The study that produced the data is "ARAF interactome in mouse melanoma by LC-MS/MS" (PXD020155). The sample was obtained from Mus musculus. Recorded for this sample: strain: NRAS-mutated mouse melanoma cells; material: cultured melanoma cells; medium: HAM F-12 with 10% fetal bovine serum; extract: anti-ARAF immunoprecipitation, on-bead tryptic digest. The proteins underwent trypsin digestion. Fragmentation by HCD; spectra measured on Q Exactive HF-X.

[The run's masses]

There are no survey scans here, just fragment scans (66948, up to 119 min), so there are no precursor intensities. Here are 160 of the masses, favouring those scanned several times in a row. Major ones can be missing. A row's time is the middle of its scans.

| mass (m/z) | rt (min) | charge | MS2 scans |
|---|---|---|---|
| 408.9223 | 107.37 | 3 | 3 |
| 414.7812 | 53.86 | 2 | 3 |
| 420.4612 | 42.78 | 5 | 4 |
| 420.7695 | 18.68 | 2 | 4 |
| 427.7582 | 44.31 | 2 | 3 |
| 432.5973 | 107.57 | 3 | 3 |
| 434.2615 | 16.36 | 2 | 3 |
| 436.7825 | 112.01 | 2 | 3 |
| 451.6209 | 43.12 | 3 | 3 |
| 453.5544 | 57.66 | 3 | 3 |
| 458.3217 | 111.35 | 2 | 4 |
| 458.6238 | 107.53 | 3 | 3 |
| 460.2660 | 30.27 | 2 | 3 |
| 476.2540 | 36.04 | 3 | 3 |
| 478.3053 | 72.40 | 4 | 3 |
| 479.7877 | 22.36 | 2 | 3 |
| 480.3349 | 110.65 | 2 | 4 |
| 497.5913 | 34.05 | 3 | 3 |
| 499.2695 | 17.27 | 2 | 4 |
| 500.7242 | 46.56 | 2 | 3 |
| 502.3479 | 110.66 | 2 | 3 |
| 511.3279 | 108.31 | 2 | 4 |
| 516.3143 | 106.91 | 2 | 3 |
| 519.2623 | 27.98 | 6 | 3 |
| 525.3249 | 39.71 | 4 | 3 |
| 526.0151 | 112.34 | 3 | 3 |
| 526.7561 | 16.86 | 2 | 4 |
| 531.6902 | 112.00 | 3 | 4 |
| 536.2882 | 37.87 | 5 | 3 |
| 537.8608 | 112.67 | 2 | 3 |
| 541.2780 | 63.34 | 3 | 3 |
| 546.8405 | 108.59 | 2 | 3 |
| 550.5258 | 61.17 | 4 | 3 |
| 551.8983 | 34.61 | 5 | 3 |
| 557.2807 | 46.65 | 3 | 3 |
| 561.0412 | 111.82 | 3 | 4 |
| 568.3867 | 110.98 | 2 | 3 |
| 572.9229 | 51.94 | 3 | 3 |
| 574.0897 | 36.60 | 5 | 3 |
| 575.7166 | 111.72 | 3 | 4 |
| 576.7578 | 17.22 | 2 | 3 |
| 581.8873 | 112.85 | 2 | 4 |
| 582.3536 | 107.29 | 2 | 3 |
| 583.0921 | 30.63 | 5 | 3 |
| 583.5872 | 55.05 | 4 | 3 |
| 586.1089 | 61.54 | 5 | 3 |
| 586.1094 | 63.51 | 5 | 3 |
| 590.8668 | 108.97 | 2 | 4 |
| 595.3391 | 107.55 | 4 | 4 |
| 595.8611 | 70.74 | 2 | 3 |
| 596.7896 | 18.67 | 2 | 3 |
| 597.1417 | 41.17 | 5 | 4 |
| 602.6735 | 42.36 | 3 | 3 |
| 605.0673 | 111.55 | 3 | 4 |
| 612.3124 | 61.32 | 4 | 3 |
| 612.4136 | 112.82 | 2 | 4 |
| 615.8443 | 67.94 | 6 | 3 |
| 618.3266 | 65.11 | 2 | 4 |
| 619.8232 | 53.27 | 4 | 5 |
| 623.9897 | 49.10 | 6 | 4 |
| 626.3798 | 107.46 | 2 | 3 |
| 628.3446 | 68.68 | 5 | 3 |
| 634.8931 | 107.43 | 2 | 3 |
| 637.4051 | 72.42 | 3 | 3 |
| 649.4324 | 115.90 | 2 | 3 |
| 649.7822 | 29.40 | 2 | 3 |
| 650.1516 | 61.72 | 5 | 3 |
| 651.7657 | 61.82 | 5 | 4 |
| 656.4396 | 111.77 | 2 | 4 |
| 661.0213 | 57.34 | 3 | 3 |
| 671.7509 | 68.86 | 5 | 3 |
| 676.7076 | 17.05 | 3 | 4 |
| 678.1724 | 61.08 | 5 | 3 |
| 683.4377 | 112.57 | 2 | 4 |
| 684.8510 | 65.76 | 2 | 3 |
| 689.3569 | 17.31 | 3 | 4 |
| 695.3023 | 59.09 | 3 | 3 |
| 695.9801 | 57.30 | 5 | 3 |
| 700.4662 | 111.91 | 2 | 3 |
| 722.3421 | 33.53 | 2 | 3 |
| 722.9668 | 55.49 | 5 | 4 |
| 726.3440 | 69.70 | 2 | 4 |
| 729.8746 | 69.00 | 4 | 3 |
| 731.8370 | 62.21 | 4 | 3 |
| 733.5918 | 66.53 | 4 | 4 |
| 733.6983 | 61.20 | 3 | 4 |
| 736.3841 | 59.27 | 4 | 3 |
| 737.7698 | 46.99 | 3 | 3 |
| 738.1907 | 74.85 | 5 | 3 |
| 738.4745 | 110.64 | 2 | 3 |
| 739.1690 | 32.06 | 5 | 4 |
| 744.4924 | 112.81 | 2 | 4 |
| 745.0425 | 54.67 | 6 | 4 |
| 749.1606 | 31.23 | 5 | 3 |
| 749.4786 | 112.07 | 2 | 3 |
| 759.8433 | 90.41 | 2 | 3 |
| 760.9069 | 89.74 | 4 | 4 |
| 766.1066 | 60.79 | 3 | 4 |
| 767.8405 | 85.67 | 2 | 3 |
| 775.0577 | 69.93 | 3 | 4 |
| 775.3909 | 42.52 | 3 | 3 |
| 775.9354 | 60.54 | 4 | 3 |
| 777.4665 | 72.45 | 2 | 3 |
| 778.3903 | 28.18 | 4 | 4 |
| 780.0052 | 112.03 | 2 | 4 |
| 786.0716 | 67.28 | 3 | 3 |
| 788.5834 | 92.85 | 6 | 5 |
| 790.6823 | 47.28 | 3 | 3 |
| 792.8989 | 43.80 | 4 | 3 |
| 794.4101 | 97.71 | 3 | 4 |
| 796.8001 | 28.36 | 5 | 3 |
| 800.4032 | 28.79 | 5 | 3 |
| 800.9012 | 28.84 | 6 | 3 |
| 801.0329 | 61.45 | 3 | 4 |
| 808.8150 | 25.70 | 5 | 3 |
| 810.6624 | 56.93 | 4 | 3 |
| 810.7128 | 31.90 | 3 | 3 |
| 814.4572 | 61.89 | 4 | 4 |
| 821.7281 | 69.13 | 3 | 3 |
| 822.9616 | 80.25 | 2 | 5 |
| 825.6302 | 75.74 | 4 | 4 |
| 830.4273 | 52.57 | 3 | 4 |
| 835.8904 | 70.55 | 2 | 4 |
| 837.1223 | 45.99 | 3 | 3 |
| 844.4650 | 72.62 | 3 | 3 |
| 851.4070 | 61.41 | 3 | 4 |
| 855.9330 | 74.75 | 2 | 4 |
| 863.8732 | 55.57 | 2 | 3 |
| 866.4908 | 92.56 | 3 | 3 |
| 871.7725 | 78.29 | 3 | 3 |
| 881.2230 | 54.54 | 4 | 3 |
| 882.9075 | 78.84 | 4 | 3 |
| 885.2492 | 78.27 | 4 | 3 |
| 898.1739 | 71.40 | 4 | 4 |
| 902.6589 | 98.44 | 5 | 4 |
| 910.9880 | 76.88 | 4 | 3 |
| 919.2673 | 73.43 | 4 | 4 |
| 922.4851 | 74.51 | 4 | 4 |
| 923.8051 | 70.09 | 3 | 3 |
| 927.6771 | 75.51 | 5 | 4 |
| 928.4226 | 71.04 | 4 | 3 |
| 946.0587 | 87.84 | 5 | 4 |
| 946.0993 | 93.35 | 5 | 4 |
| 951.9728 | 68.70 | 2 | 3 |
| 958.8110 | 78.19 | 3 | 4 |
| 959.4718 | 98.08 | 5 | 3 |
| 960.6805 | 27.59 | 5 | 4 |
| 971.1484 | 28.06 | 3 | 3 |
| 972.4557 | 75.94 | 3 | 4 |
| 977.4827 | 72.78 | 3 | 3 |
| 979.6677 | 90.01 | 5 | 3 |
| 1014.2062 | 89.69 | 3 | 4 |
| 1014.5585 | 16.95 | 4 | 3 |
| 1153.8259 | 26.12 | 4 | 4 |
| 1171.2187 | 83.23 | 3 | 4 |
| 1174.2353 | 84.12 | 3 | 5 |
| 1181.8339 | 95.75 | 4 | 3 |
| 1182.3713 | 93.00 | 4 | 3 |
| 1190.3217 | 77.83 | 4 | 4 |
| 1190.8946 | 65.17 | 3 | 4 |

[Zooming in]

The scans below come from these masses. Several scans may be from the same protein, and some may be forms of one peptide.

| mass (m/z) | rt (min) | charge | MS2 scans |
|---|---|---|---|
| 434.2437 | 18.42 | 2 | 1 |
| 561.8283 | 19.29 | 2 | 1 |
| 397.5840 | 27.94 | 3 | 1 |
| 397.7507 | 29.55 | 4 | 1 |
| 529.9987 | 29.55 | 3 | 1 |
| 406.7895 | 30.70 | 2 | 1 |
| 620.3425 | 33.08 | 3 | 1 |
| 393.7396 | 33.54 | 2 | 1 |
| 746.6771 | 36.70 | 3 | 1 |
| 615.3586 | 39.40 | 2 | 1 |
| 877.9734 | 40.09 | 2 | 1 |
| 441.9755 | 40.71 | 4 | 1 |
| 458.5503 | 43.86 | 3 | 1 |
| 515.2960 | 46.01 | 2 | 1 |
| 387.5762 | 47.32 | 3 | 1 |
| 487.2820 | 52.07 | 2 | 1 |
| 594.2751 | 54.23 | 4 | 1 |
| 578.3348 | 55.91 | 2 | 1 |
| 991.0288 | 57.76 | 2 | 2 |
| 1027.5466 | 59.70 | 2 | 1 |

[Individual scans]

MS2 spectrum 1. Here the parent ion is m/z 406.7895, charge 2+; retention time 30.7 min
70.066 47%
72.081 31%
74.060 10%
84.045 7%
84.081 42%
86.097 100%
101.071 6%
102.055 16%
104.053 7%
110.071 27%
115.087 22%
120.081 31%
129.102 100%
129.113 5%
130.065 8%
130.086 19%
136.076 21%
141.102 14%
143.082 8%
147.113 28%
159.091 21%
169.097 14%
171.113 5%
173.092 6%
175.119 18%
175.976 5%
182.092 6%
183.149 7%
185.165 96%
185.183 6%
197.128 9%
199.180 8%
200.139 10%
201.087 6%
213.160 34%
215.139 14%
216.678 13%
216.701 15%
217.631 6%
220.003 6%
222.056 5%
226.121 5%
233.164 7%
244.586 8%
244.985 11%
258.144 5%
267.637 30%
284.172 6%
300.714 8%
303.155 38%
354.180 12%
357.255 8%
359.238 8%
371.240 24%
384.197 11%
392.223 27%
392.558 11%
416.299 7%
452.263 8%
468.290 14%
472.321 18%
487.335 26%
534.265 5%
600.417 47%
Peak assignments: 147.11 = y1 +K | 416.30 = y3 +IR | 487.34 = y4 +A | 600.42 = y5 +L | 300.71 = y5++ | 357.26 = y6++ +I | 213.16 = b2 +VI | 129.10 = y1-H2O | 130.09 = y1-NH3 | 185.17 = a2 | 72.08 = imm(V) | 84.08 = imm(K-NH3) | 86.10 = imm(L/I) | 129.11 = imm(R)
Sequence: VILAIRK 85% or VIIALRK 5%
Protein: tRNA (uracil-5-)-methyltransferase homolog A (Trmt2a, Q8BNV1)

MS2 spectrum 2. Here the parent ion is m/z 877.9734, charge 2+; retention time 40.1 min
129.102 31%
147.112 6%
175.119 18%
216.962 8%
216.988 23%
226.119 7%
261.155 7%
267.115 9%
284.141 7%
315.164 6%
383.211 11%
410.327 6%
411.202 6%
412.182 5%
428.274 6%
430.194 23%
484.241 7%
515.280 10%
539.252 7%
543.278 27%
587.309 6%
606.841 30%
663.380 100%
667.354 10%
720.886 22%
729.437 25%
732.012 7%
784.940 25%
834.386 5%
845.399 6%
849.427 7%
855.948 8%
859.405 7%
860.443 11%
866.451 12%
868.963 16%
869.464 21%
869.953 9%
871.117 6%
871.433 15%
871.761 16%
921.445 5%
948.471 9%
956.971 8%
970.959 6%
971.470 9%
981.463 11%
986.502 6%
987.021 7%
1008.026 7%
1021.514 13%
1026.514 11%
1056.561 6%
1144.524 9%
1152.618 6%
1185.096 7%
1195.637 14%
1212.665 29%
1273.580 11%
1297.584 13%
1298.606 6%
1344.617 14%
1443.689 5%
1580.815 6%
Peak assignments: 175.12 = y1 +R | 428.27 = y3 +PR | 729.44 = y6 +TTV | 1212.67 = y11 | 606.84 = y11++ | 663.38 = y12++ +I | 720.89 = y13++ +D | 784.94 = y14++ +K | 315.16 = b3 +GEK | 430.19 = b4 +D | 543.28 = b5 +I | 1026.51 = b10 | 1580.82 = b15 | 1195.64 = y11-NH3 | 412.18 = b4-H2O | 515.28 = a5 | 868.96 = p-H2O++ | 869.46 = p-NH3++ | 484.24 = internal PGLTD
Sequence: GEKDIPGLTDTTVPRR 90%
Protein: Small ribosomal subunit protein eS6 (Rps6, P62754)

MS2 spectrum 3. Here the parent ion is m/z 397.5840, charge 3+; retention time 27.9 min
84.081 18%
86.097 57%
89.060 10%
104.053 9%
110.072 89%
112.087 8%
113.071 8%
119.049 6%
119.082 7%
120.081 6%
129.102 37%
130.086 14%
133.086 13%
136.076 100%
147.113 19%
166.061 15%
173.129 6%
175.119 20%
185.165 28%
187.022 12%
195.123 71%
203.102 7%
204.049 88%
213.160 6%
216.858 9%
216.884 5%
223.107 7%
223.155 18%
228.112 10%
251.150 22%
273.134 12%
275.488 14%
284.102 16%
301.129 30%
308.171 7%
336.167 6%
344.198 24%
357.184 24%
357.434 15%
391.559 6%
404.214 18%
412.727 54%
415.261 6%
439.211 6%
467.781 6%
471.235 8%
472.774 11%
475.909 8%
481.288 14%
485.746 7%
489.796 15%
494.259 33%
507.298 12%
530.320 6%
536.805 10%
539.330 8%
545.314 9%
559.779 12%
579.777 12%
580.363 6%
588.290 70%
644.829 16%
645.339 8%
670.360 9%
Peak assignments: 147.11 = y1 +K | 489.80 = y8++ | 539.33 = y9++ +V | 213.16 = b2 +LV | 129.10 = y1-H2O | 130.09 = y1-NH3 | 481.29 = y8-NH3++ | 530.32 = y9-H2O++ | 185.17 = a2 | 84.08 = imm(K-NH3) | 86.10 = imm(L/I) | 110.07 = imm(H) | 112.09 = imm(R-NH3)
Sequence: LVTPRVLQHK 45%
Protein: Small ribosomal subunit protein eS6 (Rps6, P62754), if the peptide is right

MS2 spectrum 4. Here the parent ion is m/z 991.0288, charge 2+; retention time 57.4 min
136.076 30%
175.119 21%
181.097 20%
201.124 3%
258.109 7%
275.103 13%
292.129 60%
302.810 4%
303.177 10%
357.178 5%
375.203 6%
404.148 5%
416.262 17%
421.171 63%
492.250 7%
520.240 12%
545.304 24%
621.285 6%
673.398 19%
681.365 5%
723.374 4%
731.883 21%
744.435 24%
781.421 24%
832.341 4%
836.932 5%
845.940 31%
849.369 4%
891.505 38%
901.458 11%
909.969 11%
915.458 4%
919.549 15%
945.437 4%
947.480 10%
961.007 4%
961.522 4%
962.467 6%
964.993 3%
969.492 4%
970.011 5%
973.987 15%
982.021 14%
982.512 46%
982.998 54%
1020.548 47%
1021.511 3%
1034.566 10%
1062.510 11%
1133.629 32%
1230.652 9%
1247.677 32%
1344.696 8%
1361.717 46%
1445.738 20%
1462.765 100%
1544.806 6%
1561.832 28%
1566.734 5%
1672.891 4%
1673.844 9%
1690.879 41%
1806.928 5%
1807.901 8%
Peak assignments: 175.12 = y1 +R | 919.55 = y7 | 1034.57 = y8 +D | 375.20 = b3 +LFN | 947.48 = b8 | 1062.51 = b9 +D | 1445.74 = b12 +VRQ | 723.37 = b12++ | 1806.93 = b15 +YVV | 982.02 = p-H2O++ | 982.51 = p-NH3++ | 136.08 = imm(Y)
Sequence: LFNLSKEDDVRQYVVR 90%
Protein: Small ribosomal subunit protein eS6 (Rps6, P62754)
Likely co-fragmented peptide: YQEVTNNLEFAKELQR/2 at m/z 991.50, with 292.13 = b2 | 303.18 = y2 | 416.26 = y3 | 421.17 = b3 | 520.24 = b4 | 545.30 = y4 | 621.29 = b5 | 673.40 = y5 | 744.44 = y6 | 849.37 = b7 | 891.51 = y7 | 1020.55 = y8 | 1133.63 = y9 | 1247.68 = y10 | 1361.72 = y11 | 1462.77 = y12 | 1561.83 = y13 | 1566.73 = b13 | 1690.88 = y14

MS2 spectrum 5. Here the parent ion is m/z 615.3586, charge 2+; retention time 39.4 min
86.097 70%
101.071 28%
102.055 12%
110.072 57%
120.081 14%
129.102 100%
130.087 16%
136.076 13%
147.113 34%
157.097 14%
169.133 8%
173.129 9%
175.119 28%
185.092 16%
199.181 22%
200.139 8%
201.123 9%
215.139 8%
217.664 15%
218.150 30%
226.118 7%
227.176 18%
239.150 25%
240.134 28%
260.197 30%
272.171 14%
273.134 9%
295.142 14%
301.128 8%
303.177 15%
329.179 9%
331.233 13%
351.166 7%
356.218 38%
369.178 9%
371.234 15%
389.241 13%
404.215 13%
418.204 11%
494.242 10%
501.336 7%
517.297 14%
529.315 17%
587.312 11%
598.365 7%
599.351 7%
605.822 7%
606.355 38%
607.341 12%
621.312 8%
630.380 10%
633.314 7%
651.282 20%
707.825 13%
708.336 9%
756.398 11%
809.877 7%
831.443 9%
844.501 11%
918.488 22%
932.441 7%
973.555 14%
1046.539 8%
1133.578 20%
Peak assignments: 147.11 = y1 +K | 218.15 = y2 +A | 331.23 = y3 +L | 501.34 = y5 +AV | 630.38 = y6 +E | 844.50 = y8 +TL | 973.56 = y9 +E | 129.10 = y1-H2O | 130.09 = y1-NH3 | 200.14 = y2-H2O | 201.12 = y2-NH3 | 239.15 = b2-H2O | 240.13 = b2-NH3 | 369.18 = b3-NH3 | 101.07 = a1 | 606.36 = p-H2O++ | 86.10 = imm(L/I) | 102.06 = imm(E)
Sequence: QKETLEAVLAK 99%
Protein: L-fucose kinase (Fcsk, Q7TMC8)

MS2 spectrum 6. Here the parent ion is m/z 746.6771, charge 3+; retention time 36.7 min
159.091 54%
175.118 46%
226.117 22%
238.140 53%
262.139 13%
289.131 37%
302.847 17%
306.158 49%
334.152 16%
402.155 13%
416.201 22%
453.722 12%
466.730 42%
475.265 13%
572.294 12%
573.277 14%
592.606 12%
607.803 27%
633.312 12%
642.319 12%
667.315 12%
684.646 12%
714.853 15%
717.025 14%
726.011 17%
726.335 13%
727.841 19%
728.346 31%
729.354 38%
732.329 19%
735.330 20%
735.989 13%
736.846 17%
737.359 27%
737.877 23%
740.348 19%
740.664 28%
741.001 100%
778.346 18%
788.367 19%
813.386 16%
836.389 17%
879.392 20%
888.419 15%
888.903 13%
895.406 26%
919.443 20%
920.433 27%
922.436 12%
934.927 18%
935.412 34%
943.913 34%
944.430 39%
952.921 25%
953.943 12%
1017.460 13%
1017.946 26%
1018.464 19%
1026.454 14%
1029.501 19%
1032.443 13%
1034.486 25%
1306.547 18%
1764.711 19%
Peak assignments: 175.12 = y1 +R | 475.27 = y4 +GSR | 238.14 = y4++ | 416.20 = y8++ | 466.73 = y9++ +T | 736.85 = y14++ | 888.42 = y17++ +STD | 592.61 = y17+++ | 952.92 = y18++ +E | 1026.45 = y19++ +F | 684.65 = y19+++ | 334.15 = b2 +WF | 1306.55 = b11 | 1032.44 = b19++ | 572.29 = y5-H2O | 573.28 = y5-NH3 | 813.39 = y8-H2O | 727.84 = y14-H2O++ | 728.35 = y14-NH3++ | 836.39 = y16-NH3++ | 879.39 = y17-H2O++ | 943.91 = y18-H2O++ | 944.43 = y18-NH3++ | 1017.46 = y19-H2O++ | 1017.95 = y19-NH3++ | 306.16 = a2 | 740.66 = p-H2O+++ | 741.00 = p-NH3+++ | 159.09 = imm(W)
Sequence: WFESTDGRTPETPSGDGSRR 90%
Protein: TRIO and F-actin-binding protein (Triobp, Q99KW3)

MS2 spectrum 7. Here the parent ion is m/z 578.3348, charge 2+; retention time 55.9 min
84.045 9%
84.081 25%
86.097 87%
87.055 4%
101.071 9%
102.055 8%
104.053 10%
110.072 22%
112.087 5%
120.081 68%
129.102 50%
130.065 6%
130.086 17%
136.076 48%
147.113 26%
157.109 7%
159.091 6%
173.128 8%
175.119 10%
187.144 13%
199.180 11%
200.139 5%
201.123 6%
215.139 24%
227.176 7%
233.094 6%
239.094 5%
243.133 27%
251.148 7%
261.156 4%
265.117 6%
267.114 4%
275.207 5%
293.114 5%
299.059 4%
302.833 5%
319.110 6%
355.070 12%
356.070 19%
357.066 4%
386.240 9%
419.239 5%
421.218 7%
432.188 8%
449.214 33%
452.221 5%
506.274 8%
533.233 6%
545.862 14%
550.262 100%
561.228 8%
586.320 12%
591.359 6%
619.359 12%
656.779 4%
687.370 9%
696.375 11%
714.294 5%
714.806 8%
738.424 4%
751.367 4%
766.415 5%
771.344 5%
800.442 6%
Peak assignments: 147.11 = y1 +K | 261.16 = y2 +N | 586.32 = y5 +PEV | 687.37 = y6 +T | 800.44 = y7 +L | 243.13 = b2 +IE | 129.10 = y1-H2O | 130.09 = y1-NH3 | 215.14 = a2 | 84.05 = imm(E-H2O) | 84.08 = imm(K-NH3) | 86.10 = imm(L/I) | 87.06 = imm(N) | 102.06 = imm(E)
Sequence: IEILTPEVNK 99%
Protein: Pre-mRNA-splicing factor 18 (Prpf18, Q8BM39)

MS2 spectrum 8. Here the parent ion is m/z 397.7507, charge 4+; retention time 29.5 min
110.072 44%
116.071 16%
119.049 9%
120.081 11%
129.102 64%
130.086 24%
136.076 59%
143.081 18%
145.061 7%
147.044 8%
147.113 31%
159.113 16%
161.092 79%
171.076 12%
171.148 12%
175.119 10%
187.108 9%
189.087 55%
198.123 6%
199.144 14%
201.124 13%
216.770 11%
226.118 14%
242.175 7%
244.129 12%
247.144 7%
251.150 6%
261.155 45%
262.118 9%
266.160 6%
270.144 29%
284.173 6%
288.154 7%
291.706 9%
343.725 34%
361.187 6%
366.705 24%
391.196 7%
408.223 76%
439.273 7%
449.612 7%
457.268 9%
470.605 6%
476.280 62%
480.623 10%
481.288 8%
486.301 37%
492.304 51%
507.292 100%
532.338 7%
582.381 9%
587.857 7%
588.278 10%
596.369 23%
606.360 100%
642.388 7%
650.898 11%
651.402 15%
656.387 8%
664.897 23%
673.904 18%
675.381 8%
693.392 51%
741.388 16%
Peak assignments: 147.11 = y1 +K | 284.17 = y2 +H | 439.27 = y7++ | 449.61 = y11+++ | 492.30 = y12+++ +Q | 532.34 = b9++ | 481.29 = b12+++ +LQH | 129.10 = y1-H2O | 130.09 = y1-NH3 | 266.16 = y2-H2O | 110.07 = imm(H)
Sequence: IQRLVTPRVLQHK 90%
Protein: Small ribosomal subunit protein eS6 (Rps6, P62754)
Likely co-fragmented peptide: TSVVFNK/2 at m/z 397.72, with 189.09 = b2 | 261.16 = y2 | 288.15 = b3 | 408.22 = y3 | 507.29 = y4 | 606.36 = y5 | 693.39 = y6

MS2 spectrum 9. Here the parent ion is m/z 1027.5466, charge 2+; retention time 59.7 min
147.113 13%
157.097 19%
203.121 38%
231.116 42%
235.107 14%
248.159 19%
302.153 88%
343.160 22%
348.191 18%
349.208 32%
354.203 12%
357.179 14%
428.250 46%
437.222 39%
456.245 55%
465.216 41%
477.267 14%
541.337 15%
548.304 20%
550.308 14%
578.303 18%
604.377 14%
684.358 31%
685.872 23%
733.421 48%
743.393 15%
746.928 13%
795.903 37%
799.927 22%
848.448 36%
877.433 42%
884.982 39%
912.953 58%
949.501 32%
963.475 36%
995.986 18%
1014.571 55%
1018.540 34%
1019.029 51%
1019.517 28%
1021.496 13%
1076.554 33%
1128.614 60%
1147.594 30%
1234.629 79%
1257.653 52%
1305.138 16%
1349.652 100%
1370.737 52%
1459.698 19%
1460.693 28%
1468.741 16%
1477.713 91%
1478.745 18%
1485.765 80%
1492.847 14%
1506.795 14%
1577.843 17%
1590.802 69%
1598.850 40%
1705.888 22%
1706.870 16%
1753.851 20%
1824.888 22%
Peak assignments: 147.11 = y1 +K | 248.16 = y2 +T | 349.21 = y3 +T | 477.27 = y4 +Q | 548.30 = y5 +A | 1014.57 = y9 | 1128.61 = y10 +N | 1257.65 = y11 +E | 1370.74 = y12 +I | 685.87 = y12++ | 1485.77 = y13 +D | 743.39 = y13++ | 1598.85 = y14 +I | 799.93 = y14++ | 884.98 = y16++ +GL | 949.50 = y17++ +E | 157.10 = b2 +GV | 343.16 = b4 +EG | 456.25 = b5 +L | 684.36 = b7 +ID | 1506.80 = b14 | 1577.84 = b15 +A | 1705.89 = b16 +Q | 1468.74 = y13-NH3 | 428.25 = a5 | 1018.54 = p-H2O++ | 1019.03 = p-NH3++ | 357.18 = internal IEN
Sequence: GVEGLIDIENPNRVAQTTK 99%
Protein: 28 kDa heat- and acid-stable phosphoprotein (Pdap1, Q3UHX2)

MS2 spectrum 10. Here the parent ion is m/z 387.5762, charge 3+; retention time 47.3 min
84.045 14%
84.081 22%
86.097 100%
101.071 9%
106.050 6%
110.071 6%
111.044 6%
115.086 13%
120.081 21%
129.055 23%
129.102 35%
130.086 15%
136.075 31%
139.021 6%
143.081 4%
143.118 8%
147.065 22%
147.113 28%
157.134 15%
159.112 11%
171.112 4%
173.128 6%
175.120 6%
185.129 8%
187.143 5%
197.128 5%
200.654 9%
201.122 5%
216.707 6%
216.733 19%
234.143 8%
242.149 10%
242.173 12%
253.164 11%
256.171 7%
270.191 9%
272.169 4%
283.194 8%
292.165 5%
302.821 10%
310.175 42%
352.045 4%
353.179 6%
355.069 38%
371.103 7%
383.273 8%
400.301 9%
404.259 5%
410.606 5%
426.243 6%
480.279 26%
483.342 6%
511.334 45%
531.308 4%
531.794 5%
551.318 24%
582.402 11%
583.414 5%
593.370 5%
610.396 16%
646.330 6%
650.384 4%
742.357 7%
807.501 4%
Peak assignments: 147.11 = y1 +K | 310.18 = y2 +Y | 480.28 = y4 +GI | 551.32 = y5 +A | 650.38 = y6 +V | 270.19 = b2 +IR | 383.27 = b3 +I | 511.33 = b4 +Q | 256.17 = b4++ | 610.40 = b5 +V | 129.10 = y1-H2O | 130.09 = y1-NH3 | 292.17 = y2-H2O | 253.16 = b2-NH3 | 593.37 = b5-NH3 | 483.34 = a4 | 143.12 = internal VA-CO | 171.11 = internal VA | 242.15 = internal IQ | 84.05 = imm(Q-NH3) | 84.08 = imm(K-NH3) | 86.10 = imm(L/I) | 101.07 = imm(Q) | 136.08 = imm(Y)
Sequence: IRIQVAGIYK 99%
Protein: Breast cancer metastasis-suppressor 1 homolog (Brms1, Q99N20)

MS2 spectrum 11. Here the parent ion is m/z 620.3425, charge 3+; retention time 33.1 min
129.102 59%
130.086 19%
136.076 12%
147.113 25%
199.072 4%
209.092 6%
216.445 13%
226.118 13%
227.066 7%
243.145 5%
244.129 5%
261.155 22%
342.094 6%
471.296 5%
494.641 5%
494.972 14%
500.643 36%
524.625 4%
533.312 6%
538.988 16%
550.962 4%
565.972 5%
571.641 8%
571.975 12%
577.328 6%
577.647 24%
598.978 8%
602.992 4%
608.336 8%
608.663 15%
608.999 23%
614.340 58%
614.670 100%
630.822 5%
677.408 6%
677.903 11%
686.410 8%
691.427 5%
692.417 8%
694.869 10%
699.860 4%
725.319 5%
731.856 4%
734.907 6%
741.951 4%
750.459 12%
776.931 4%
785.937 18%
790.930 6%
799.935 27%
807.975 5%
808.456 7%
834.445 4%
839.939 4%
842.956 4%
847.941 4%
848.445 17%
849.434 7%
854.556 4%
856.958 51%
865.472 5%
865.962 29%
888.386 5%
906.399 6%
Peak assignments: 147.11 = y1 +K | 261.16 = y2 +N | 471.30 = y4 +PL | 854.56 = y7 +VRK | 750.46 = y12++ | 500.64 = y12+++ | 807.98 = y13++ +D | 538.99 = y13+++ | 577.33 = y14+++ +D | 906.40 = b7 | 630.82 = b10++ +VVR | 694.87 = b11++ +K | 799.94 = b13++ +PL | 856.96 = b14++ +N | 129.10 = y1-H2O | 130.09 = y1-NH3 | 243.15 = y2-H2O | 244.13 = y2-NH3 | 692.42 = y11-NH3++ | 741.95 = y12-NH3++ | 227.07 = b2-H2O | 342.09 = b3-H2O | 725.32 = b6-H2O | 888.39 = b7-H2O | 790.93 = b13-H2O++ | 847.94 = b14-H2O++ | 848.45 = b14-NH3++ | 614.34 = p-H2O+++ | 614.67 = p-NH3+++ | 136.08 = imm(Y)
Sequence: EDDVRQYVVRKPLNK 99%
Protein: Small ribosomal subunit protein eS6 (Rps6, P62754)

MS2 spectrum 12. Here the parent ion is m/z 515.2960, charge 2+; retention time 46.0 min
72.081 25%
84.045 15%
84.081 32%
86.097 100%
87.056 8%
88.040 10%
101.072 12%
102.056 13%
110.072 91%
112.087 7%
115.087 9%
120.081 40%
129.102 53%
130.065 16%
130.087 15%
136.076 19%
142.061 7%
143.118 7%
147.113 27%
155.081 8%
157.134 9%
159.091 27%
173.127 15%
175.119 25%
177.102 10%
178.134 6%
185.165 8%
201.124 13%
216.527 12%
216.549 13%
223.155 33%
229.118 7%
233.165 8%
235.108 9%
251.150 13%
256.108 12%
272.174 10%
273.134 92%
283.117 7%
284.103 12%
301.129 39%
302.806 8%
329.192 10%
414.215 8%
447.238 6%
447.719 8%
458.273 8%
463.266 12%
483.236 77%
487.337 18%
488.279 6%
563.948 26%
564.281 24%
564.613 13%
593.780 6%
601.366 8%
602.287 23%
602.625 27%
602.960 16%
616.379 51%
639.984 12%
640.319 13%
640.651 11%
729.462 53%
Peak assignments: 147.11 = y1 +K | 487.34 = y4 +ALR | 616.38 = y5 +E | 729.46 = y6 +I | 458.27 = y7++ +W | 301.13 = b2 +NW | 414.22 = b3 +I | 129.10 = y1-H2O | 130.09 = y1-NH3 | 283.12 = b2-H2O | 284.10 = b2-NH3 | 87.06 = a1 | 273.13 = a2 | 84.05 = imm(E-H2O) | 84.08 = imm(K-NH3) | 86.10 = imm(L/I) | 102.06 = imm(E) | 112.09 = imm(R-NH3) | 159.09 = imm(W)
Sequence: NWIEALRK 99%
Protein: TRIO and F-actin-binding protein (Triobp, Q99KW3)

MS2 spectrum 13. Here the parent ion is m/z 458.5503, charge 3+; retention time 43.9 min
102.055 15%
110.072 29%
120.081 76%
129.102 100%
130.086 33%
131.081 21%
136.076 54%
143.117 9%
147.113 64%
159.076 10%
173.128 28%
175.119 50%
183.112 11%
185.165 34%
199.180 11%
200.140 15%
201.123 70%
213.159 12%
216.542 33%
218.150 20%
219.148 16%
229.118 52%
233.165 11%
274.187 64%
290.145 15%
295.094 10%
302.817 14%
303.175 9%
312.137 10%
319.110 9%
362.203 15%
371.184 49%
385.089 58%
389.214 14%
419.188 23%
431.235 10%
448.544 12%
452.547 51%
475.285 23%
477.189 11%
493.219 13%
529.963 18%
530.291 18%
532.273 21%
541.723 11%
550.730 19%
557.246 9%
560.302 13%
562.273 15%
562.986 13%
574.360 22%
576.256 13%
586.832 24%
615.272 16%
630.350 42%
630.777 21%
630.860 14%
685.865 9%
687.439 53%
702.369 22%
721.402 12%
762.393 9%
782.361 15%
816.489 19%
Peak assignments: 175.12 = y1 +R | 274.19 = y2 +V | 389.21 = y3 +D | 557.25 = y9++ | 630.78 = y10++ +F | 493.22 = b8++ | 550.73 = b9++ +D | 541.72 = b9-H2O++ | 233.17 = a2 | 452.55 = p-H2O+++ | 120.08 = imm(F)
Sequence: LFNLSKEDDVR with a calcium ion in place of two protons (+37.947 Da); the site is not settled 90%
Protein: Small ribosomal subunit protein eS6 (Rps6, P62754)

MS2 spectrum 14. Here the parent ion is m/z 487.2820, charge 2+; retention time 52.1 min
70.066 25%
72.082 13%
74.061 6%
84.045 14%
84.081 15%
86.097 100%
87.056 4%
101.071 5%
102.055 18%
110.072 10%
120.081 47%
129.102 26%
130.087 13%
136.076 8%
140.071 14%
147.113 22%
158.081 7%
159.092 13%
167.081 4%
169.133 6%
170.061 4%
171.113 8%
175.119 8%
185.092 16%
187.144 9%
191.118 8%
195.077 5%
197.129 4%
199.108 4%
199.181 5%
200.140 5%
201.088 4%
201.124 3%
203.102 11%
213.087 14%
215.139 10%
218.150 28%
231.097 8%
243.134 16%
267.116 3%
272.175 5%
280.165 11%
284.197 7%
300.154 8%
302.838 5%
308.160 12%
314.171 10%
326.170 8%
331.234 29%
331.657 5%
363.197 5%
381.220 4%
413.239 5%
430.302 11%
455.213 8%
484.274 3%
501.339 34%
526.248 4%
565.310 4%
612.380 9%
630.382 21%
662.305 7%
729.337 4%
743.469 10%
Against scan 5, this peptide measures about 256.15 Da lighter. Recurring here: that scan's y1, y2, y3, y5 and y6.
Peak assignments: 147.11 = y1 +K | 218.15 = y2 +A | 331.23 = y3 +L | 430.30 = y4 +V | 501.34 = y5 +A | 630.38 = y6 +E | 743.47 = y7 +L | 231.10 = b2 +ET | 129.10 = y1-H2O | 130.09 = y1-NH3 | 200.14 = y2-H2O | 201.12 = y2-NH3 | 213.09 = b2-H2O | 326.17 = b3-H2O | 455.21 = b4-H2O | 526.25 = b5-H2O | 102.06 = a1 | 203.10 = a2 | 171.11 = internal AV | 187.14 = internal TL-CO | 197.13 = internal TL-H2O | 201.09 = internal EA | 215.14 = internal TL | 243.13 = internal LE | 284.20 = internal AVL | 300.15 = internal EAV | 314.17 = internal LEA | 413.24 = internal LEAV | 72.08 = imm(V) | 74.06 = imm(T) | 84.05 = imm(E-H2O) | 84.08 = imm(K-NH3) | 86.10 = imm(L/I)
Sequence: ETLEAVLAK 99%
Protein: L-fucose kinase (Fcsk, Q7TMC8)

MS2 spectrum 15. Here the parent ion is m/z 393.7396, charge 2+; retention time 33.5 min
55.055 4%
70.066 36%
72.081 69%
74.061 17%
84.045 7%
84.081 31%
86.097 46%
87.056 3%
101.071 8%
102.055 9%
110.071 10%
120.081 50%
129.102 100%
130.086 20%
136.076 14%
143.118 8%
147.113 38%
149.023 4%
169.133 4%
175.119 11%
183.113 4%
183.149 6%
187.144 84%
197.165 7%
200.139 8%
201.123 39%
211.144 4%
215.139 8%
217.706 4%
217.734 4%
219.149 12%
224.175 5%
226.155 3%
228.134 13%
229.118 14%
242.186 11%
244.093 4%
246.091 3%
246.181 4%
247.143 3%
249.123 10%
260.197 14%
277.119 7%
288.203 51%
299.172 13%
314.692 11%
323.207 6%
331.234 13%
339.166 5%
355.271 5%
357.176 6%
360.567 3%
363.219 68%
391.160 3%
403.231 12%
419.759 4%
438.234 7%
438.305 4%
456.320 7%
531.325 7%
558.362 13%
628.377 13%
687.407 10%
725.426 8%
Peak assignments: 147.11 = y1 +K | 260.20 = y2 +L | 331.23 = y3 +A | 558.36 = y5 +NL | 687.41 = y6 +E | 229.12 = b2 +VE | 129.10 = y1-H2O | 130.09 = y1-NH3 | 242.19 = y2-H2O | 438.23 = b4-H2O | 201.12 = a2 | 299.17 = internal NLA | 339.17 = internal ENL-H2O | 357.18 = internal ENL | 72.08 = imm(V) | 84.05 = imm(E-H2O) | 84.08 = imm(K-NH3) | 86.10 = imm(L/I) | 87.06 = imm(N) | 102.06 = imm(E)
Sequence: VENLALK 95%
Protein: Transcription initiation factor TFIID subunit 7 (Taf7, Q9R1C0)
Likely co-fragmented peptide: TLKLPPKDLR/3 at m/z 394.25, with 175.12 = y1 | 215.14 = b2 | 288.20 = y2 | 403.23 = y3 | 456.32 = b4 | 531.33 = y4 | 628.38 = y5 | 725.43 = y6

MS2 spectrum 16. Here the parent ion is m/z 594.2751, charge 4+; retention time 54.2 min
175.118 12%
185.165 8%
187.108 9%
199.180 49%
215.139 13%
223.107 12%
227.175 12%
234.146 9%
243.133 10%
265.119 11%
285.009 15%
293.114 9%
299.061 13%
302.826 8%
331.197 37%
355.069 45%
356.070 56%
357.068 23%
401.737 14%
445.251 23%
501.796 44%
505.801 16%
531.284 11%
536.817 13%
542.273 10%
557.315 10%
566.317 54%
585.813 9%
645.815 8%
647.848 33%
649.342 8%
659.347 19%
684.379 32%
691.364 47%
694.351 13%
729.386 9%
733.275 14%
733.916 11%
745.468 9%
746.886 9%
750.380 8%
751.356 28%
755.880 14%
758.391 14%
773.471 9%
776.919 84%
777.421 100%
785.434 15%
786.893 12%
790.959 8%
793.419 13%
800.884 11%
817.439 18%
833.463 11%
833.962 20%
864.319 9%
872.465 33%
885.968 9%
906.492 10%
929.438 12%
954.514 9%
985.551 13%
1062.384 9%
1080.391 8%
Peak assignments: 175.12 = y1 +R | 401.74 = y6++ | 445.25 = y7++ +S | 501.80 = y8++ +I | 566.32 = y9++ +E | 647.85 = y10++ +Y | 691.36 = y11++ +S | 755.88 = y12++ +E | 929.44 = y15++ +ESM | 293.11 = b2 +YE | 733.28 = b6 | 864.32 = b7 +M | 1080.39 = b9 +ES | 785.43 = y6-NH3 | 872.47 = y7-NH3 | 985.55 = y8-NH3 | 557.32 = y9-H2O++ | 746.89 = y12-H2O++ | 1062.38 = b9-H2O | 265.12 = a2
Sequence: YESHESMESYEISPFINRR 99%
Protein: Matrix Gla protein (Mgp, P19788)

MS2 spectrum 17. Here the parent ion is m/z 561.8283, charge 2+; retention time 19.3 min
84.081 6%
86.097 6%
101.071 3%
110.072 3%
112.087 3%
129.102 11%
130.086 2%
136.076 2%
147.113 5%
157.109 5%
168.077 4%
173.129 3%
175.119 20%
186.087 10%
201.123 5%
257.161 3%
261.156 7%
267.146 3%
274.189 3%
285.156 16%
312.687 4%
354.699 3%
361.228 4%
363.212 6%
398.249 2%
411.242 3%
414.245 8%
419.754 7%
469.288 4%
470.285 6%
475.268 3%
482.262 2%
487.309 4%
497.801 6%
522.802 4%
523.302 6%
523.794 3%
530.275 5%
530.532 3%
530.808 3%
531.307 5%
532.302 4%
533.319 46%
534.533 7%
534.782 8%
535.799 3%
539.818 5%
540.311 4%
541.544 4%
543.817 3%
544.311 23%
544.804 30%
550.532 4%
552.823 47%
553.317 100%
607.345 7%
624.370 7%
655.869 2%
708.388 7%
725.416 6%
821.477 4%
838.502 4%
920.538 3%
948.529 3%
Peak assignments: 175.12 = y1 +R | 274.19 = y2 +V | 487.31 = y4 +GR | 624.37 = y5 +H | 312.69 = y5++ | 725.42 = y6 +T | 363.21 = y6++ | 838.50 = y7 +L | 419.75 = y7++ | 469.29 = y8++ +V | 497.80 = y9++ +G | 186.09 = b2 +QG | 285.16 = b3 +V | 948.53 = b9 | 157.11 = y1-H2O | 470.29 = y4-NH3 | 607.35 = y5-NH3 | 708.39 = y6-NH3 | 354.70 = y6-NH3++ | 821.48 = y7-NH3 | 411.24 = y7-NH3++ | 920.54 = y8-NH3 | 168.08 = b2-H2O | 267.15 = b3-H2O | 482.26 = b5-NH3 | 101.07 = a1 | 257.16 = a3 | 552.82 = p-H2O++ | 553.32 = p-NH3++ | 86.10 = imm(L/I) | 110.07 = imm(H) | 112.09 = imm(R-NH3)
Sequence: QGVLTHGRVR 99%
Protein: Small ribosomal subunit protein eS6 (Rps6, P62754)

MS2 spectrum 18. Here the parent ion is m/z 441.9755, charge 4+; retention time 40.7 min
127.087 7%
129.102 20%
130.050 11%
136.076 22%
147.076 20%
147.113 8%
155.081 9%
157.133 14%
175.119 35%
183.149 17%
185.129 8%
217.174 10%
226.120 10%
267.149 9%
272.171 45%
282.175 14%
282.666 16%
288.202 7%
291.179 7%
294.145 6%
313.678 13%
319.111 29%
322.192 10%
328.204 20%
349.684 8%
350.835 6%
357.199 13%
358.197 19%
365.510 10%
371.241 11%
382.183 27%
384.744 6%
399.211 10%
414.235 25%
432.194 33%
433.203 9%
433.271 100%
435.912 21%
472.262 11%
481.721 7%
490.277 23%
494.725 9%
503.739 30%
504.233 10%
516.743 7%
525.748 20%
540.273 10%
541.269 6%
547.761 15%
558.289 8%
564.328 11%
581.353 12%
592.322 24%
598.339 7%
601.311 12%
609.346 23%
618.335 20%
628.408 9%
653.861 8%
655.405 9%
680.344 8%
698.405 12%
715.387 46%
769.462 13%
Peak assignments: 175.12 = y1 +R | 272.17 = y2 +P | 371.24 = y3 +V | 547.76 = y10++ | 558.29 = b5 | 540.27 = b5-H2O | 541.27 = b5-NH3
Sequence: KGEKDIPGLTDTTVPR and a calcium ion in place of two protons (+37.947 Da), position not fixed by the fragments 40%
Protein: Small ribosomal subunit protein eS6 (Rps6, P62754), if the peptide is right

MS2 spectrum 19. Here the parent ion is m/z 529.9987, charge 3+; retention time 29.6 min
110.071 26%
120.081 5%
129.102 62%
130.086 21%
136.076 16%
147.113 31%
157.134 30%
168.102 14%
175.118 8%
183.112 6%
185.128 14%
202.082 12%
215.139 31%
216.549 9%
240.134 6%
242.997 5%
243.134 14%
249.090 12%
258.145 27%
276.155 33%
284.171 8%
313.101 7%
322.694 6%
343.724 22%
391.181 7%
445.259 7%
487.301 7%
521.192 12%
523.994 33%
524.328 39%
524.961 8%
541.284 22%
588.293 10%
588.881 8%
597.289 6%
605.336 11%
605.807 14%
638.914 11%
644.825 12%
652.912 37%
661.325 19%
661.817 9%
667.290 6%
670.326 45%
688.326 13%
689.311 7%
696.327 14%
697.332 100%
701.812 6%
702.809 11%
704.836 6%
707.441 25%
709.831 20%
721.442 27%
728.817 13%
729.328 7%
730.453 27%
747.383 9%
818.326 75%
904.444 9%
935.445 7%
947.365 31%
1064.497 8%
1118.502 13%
Peak assignments: 147.11 = y1 +K | 284.17 = y2 +H | 588.88 = b10++ | 652.91 = b11++ +Q | 721.44 = b12++ +H | 129.10 = y1-H2O | 130.09 = y1-NH3 | 523.99 = p-H2O+++ | 110.07 = imm(H) | 524.33 = p-H2O+++ isotope
Sequence: IQRLVTPRVLQHK 90%
Protein: Small ribosomal subunit protein eS6 (Rps6, P62754)

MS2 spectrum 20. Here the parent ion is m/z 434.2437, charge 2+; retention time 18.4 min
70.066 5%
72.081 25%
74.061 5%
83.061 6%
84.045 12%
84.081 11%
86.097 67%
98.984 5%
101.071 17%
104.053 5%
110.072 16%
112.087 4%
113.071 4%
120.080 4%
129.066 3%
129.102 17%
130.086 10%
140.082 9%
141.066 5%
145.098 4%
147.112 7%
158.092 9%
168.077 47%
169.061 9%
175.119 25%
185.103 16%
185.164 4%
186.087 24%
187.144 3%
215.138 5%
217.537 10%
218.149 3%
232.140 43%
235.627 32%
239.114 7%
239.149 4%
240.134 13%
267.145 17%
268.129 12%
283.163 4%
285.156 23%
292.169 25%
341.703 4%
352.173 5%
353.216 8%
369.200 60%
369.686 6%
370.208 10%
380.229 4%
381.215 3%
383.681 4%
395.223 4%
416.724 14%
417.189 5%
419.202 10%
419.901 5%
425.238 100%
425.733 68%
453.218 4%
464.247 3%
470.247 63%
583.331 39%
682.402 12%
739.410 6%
Against scan 17, the neutral mass is about 255.17 Da lighter. Recurring here: that scan's b2, b3 and y1. Shifted by that mass, divided by the ion's charge: scan 17's y4 to 232.14 (y2 here), y5 to 369.20 (y3 here), y6 to 470.25 (y4 here), y6++ to 235.63 (y4++ here), y7 to 583.33 (y5 here).
Peak assignments: 175.12 = y1 +R | 232.14 = y2 +G | 369.20 = y3 +H | 470.25 = y4 +T | 235.63 = y4++ | 583.33 = y5 +L | 292.17 = y5++ | 682.40 = y6 +V | 341.70 = y6++ | 186.09 = b2 +QG | 285.16 = b3 +V | 352.17 = y3-NH3 | 453.22 = y4-NH3 | 283.16 = y5-H2O++ | 168.08 = b2-H2O | 169.06 = b2-NH3 | 267.15 = b3-H2O | 268.13 = b3-NH3 | 380.23 = b4-H2O | 381.22 = b4-NH3 | 101.07 = a1 | 158.09 = a2 | 425.24 = p-H2O++ | 425.73 = p-NH3++ | 187.14 = internal LT-CO | 215.14 = internal LT | 239.11 = internal TH | 72.08 = imm(V) | 74.06 = imm(T) | 84.05 = imm(Q-NH3) | 86.10 = imm(L/I) | 110.07 = imm(H) | 112.09 = imm(R-NH3)
Sequence: QGVLTHGR 99%
Protein: Small ribosomal subunit protein eS6 (Rps6, P62754)

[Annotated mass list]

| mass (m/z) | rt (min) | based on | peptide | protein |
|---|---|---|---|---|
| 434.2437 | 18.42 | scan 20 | QGVLTHGR | Rps6 |
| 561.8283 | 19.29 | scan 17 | QGVLTHGRVR | Rps6 |
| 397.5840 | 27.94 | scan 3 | LVTPRVLQHK (only a guess) | Rps6, if the peptide is right |
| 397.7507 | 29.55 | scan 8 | IQRLVTPRVLQHK | Rps6 |
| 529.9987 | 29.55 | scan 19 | IQRLVTPRVLQHK | Rps6 |
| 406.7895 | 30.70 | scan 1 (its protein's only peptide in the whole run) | VILAIRK | Trmt2a (rests on one peptide) |
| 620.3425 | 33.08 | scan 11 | EDDVRQYVVRKPLNK | Rps6 |
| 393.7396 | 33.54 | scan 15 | VENLALK | Taf7 |
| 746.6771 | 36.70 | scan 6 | WFESTDGRTPETPSGDGSRR | Triobp |
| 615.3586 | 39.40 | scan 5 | QKETLEAVLAK | Fcsk |
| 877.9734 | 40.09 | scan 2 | GEKDIPGLTDTTVPRR | Rps6 |
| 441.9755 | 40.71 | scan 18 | KGEKDIPGLTDTTVPR, carrying a calcium ion in place of two protons (+37.947 Da) at an undetermined site (only a guess) | Rps6, if the peptide is right |
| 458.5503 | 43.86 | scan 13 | LFNLSKEDDVR with a calcium ion in place of two protons (+37.947 Da); the site is not settled | Rps6 |
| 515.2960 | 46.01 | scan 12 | NWIEALRK | Triobp |
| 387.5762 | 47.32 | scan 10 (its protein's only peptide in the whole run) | IRIQVAGIYK | Brms1 (rests on one peptide) |
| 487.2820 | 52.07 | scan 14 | ETLEAVLAK | Fcsk |
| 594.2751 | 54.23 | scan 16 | YESHESMESYEISPFINRR | Mgp |
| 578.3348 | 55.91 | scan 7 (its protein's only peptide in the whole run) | IEILTPEVNK | Prpf18 (rests on one peptide) |
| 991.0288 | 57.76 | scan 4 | LFNLSKEDDVRQYVVR | Rps6 |
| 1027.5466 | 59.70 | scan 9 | GVEGLIDIENPNRVAQTTK | Pdap1 |

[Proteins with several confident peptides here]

- Scans 2, 4, 8, 11, 13, 17, 19 and 20: 7 peptides of Small ribosomal subunit protein eS6 (Rps6, P62754). These scans cover residues 65-74, 117-132, 144-164 and 176-188 of its 249 residues. Scans 3 and 18 may belong here too.
- Scans 5 and 14: 2 peptides of L-fucose kinase (Fcsk, Q7TMC8). These scans cover residues 1039-1049 of its 1090 residues.
- Scans 6 and 12: 2 peptides of TRIO and F-actin-binding protein (Triobp, Q99KW3). These scans cover residues 1526-1533 and 1639-1658 of its 2014 residues.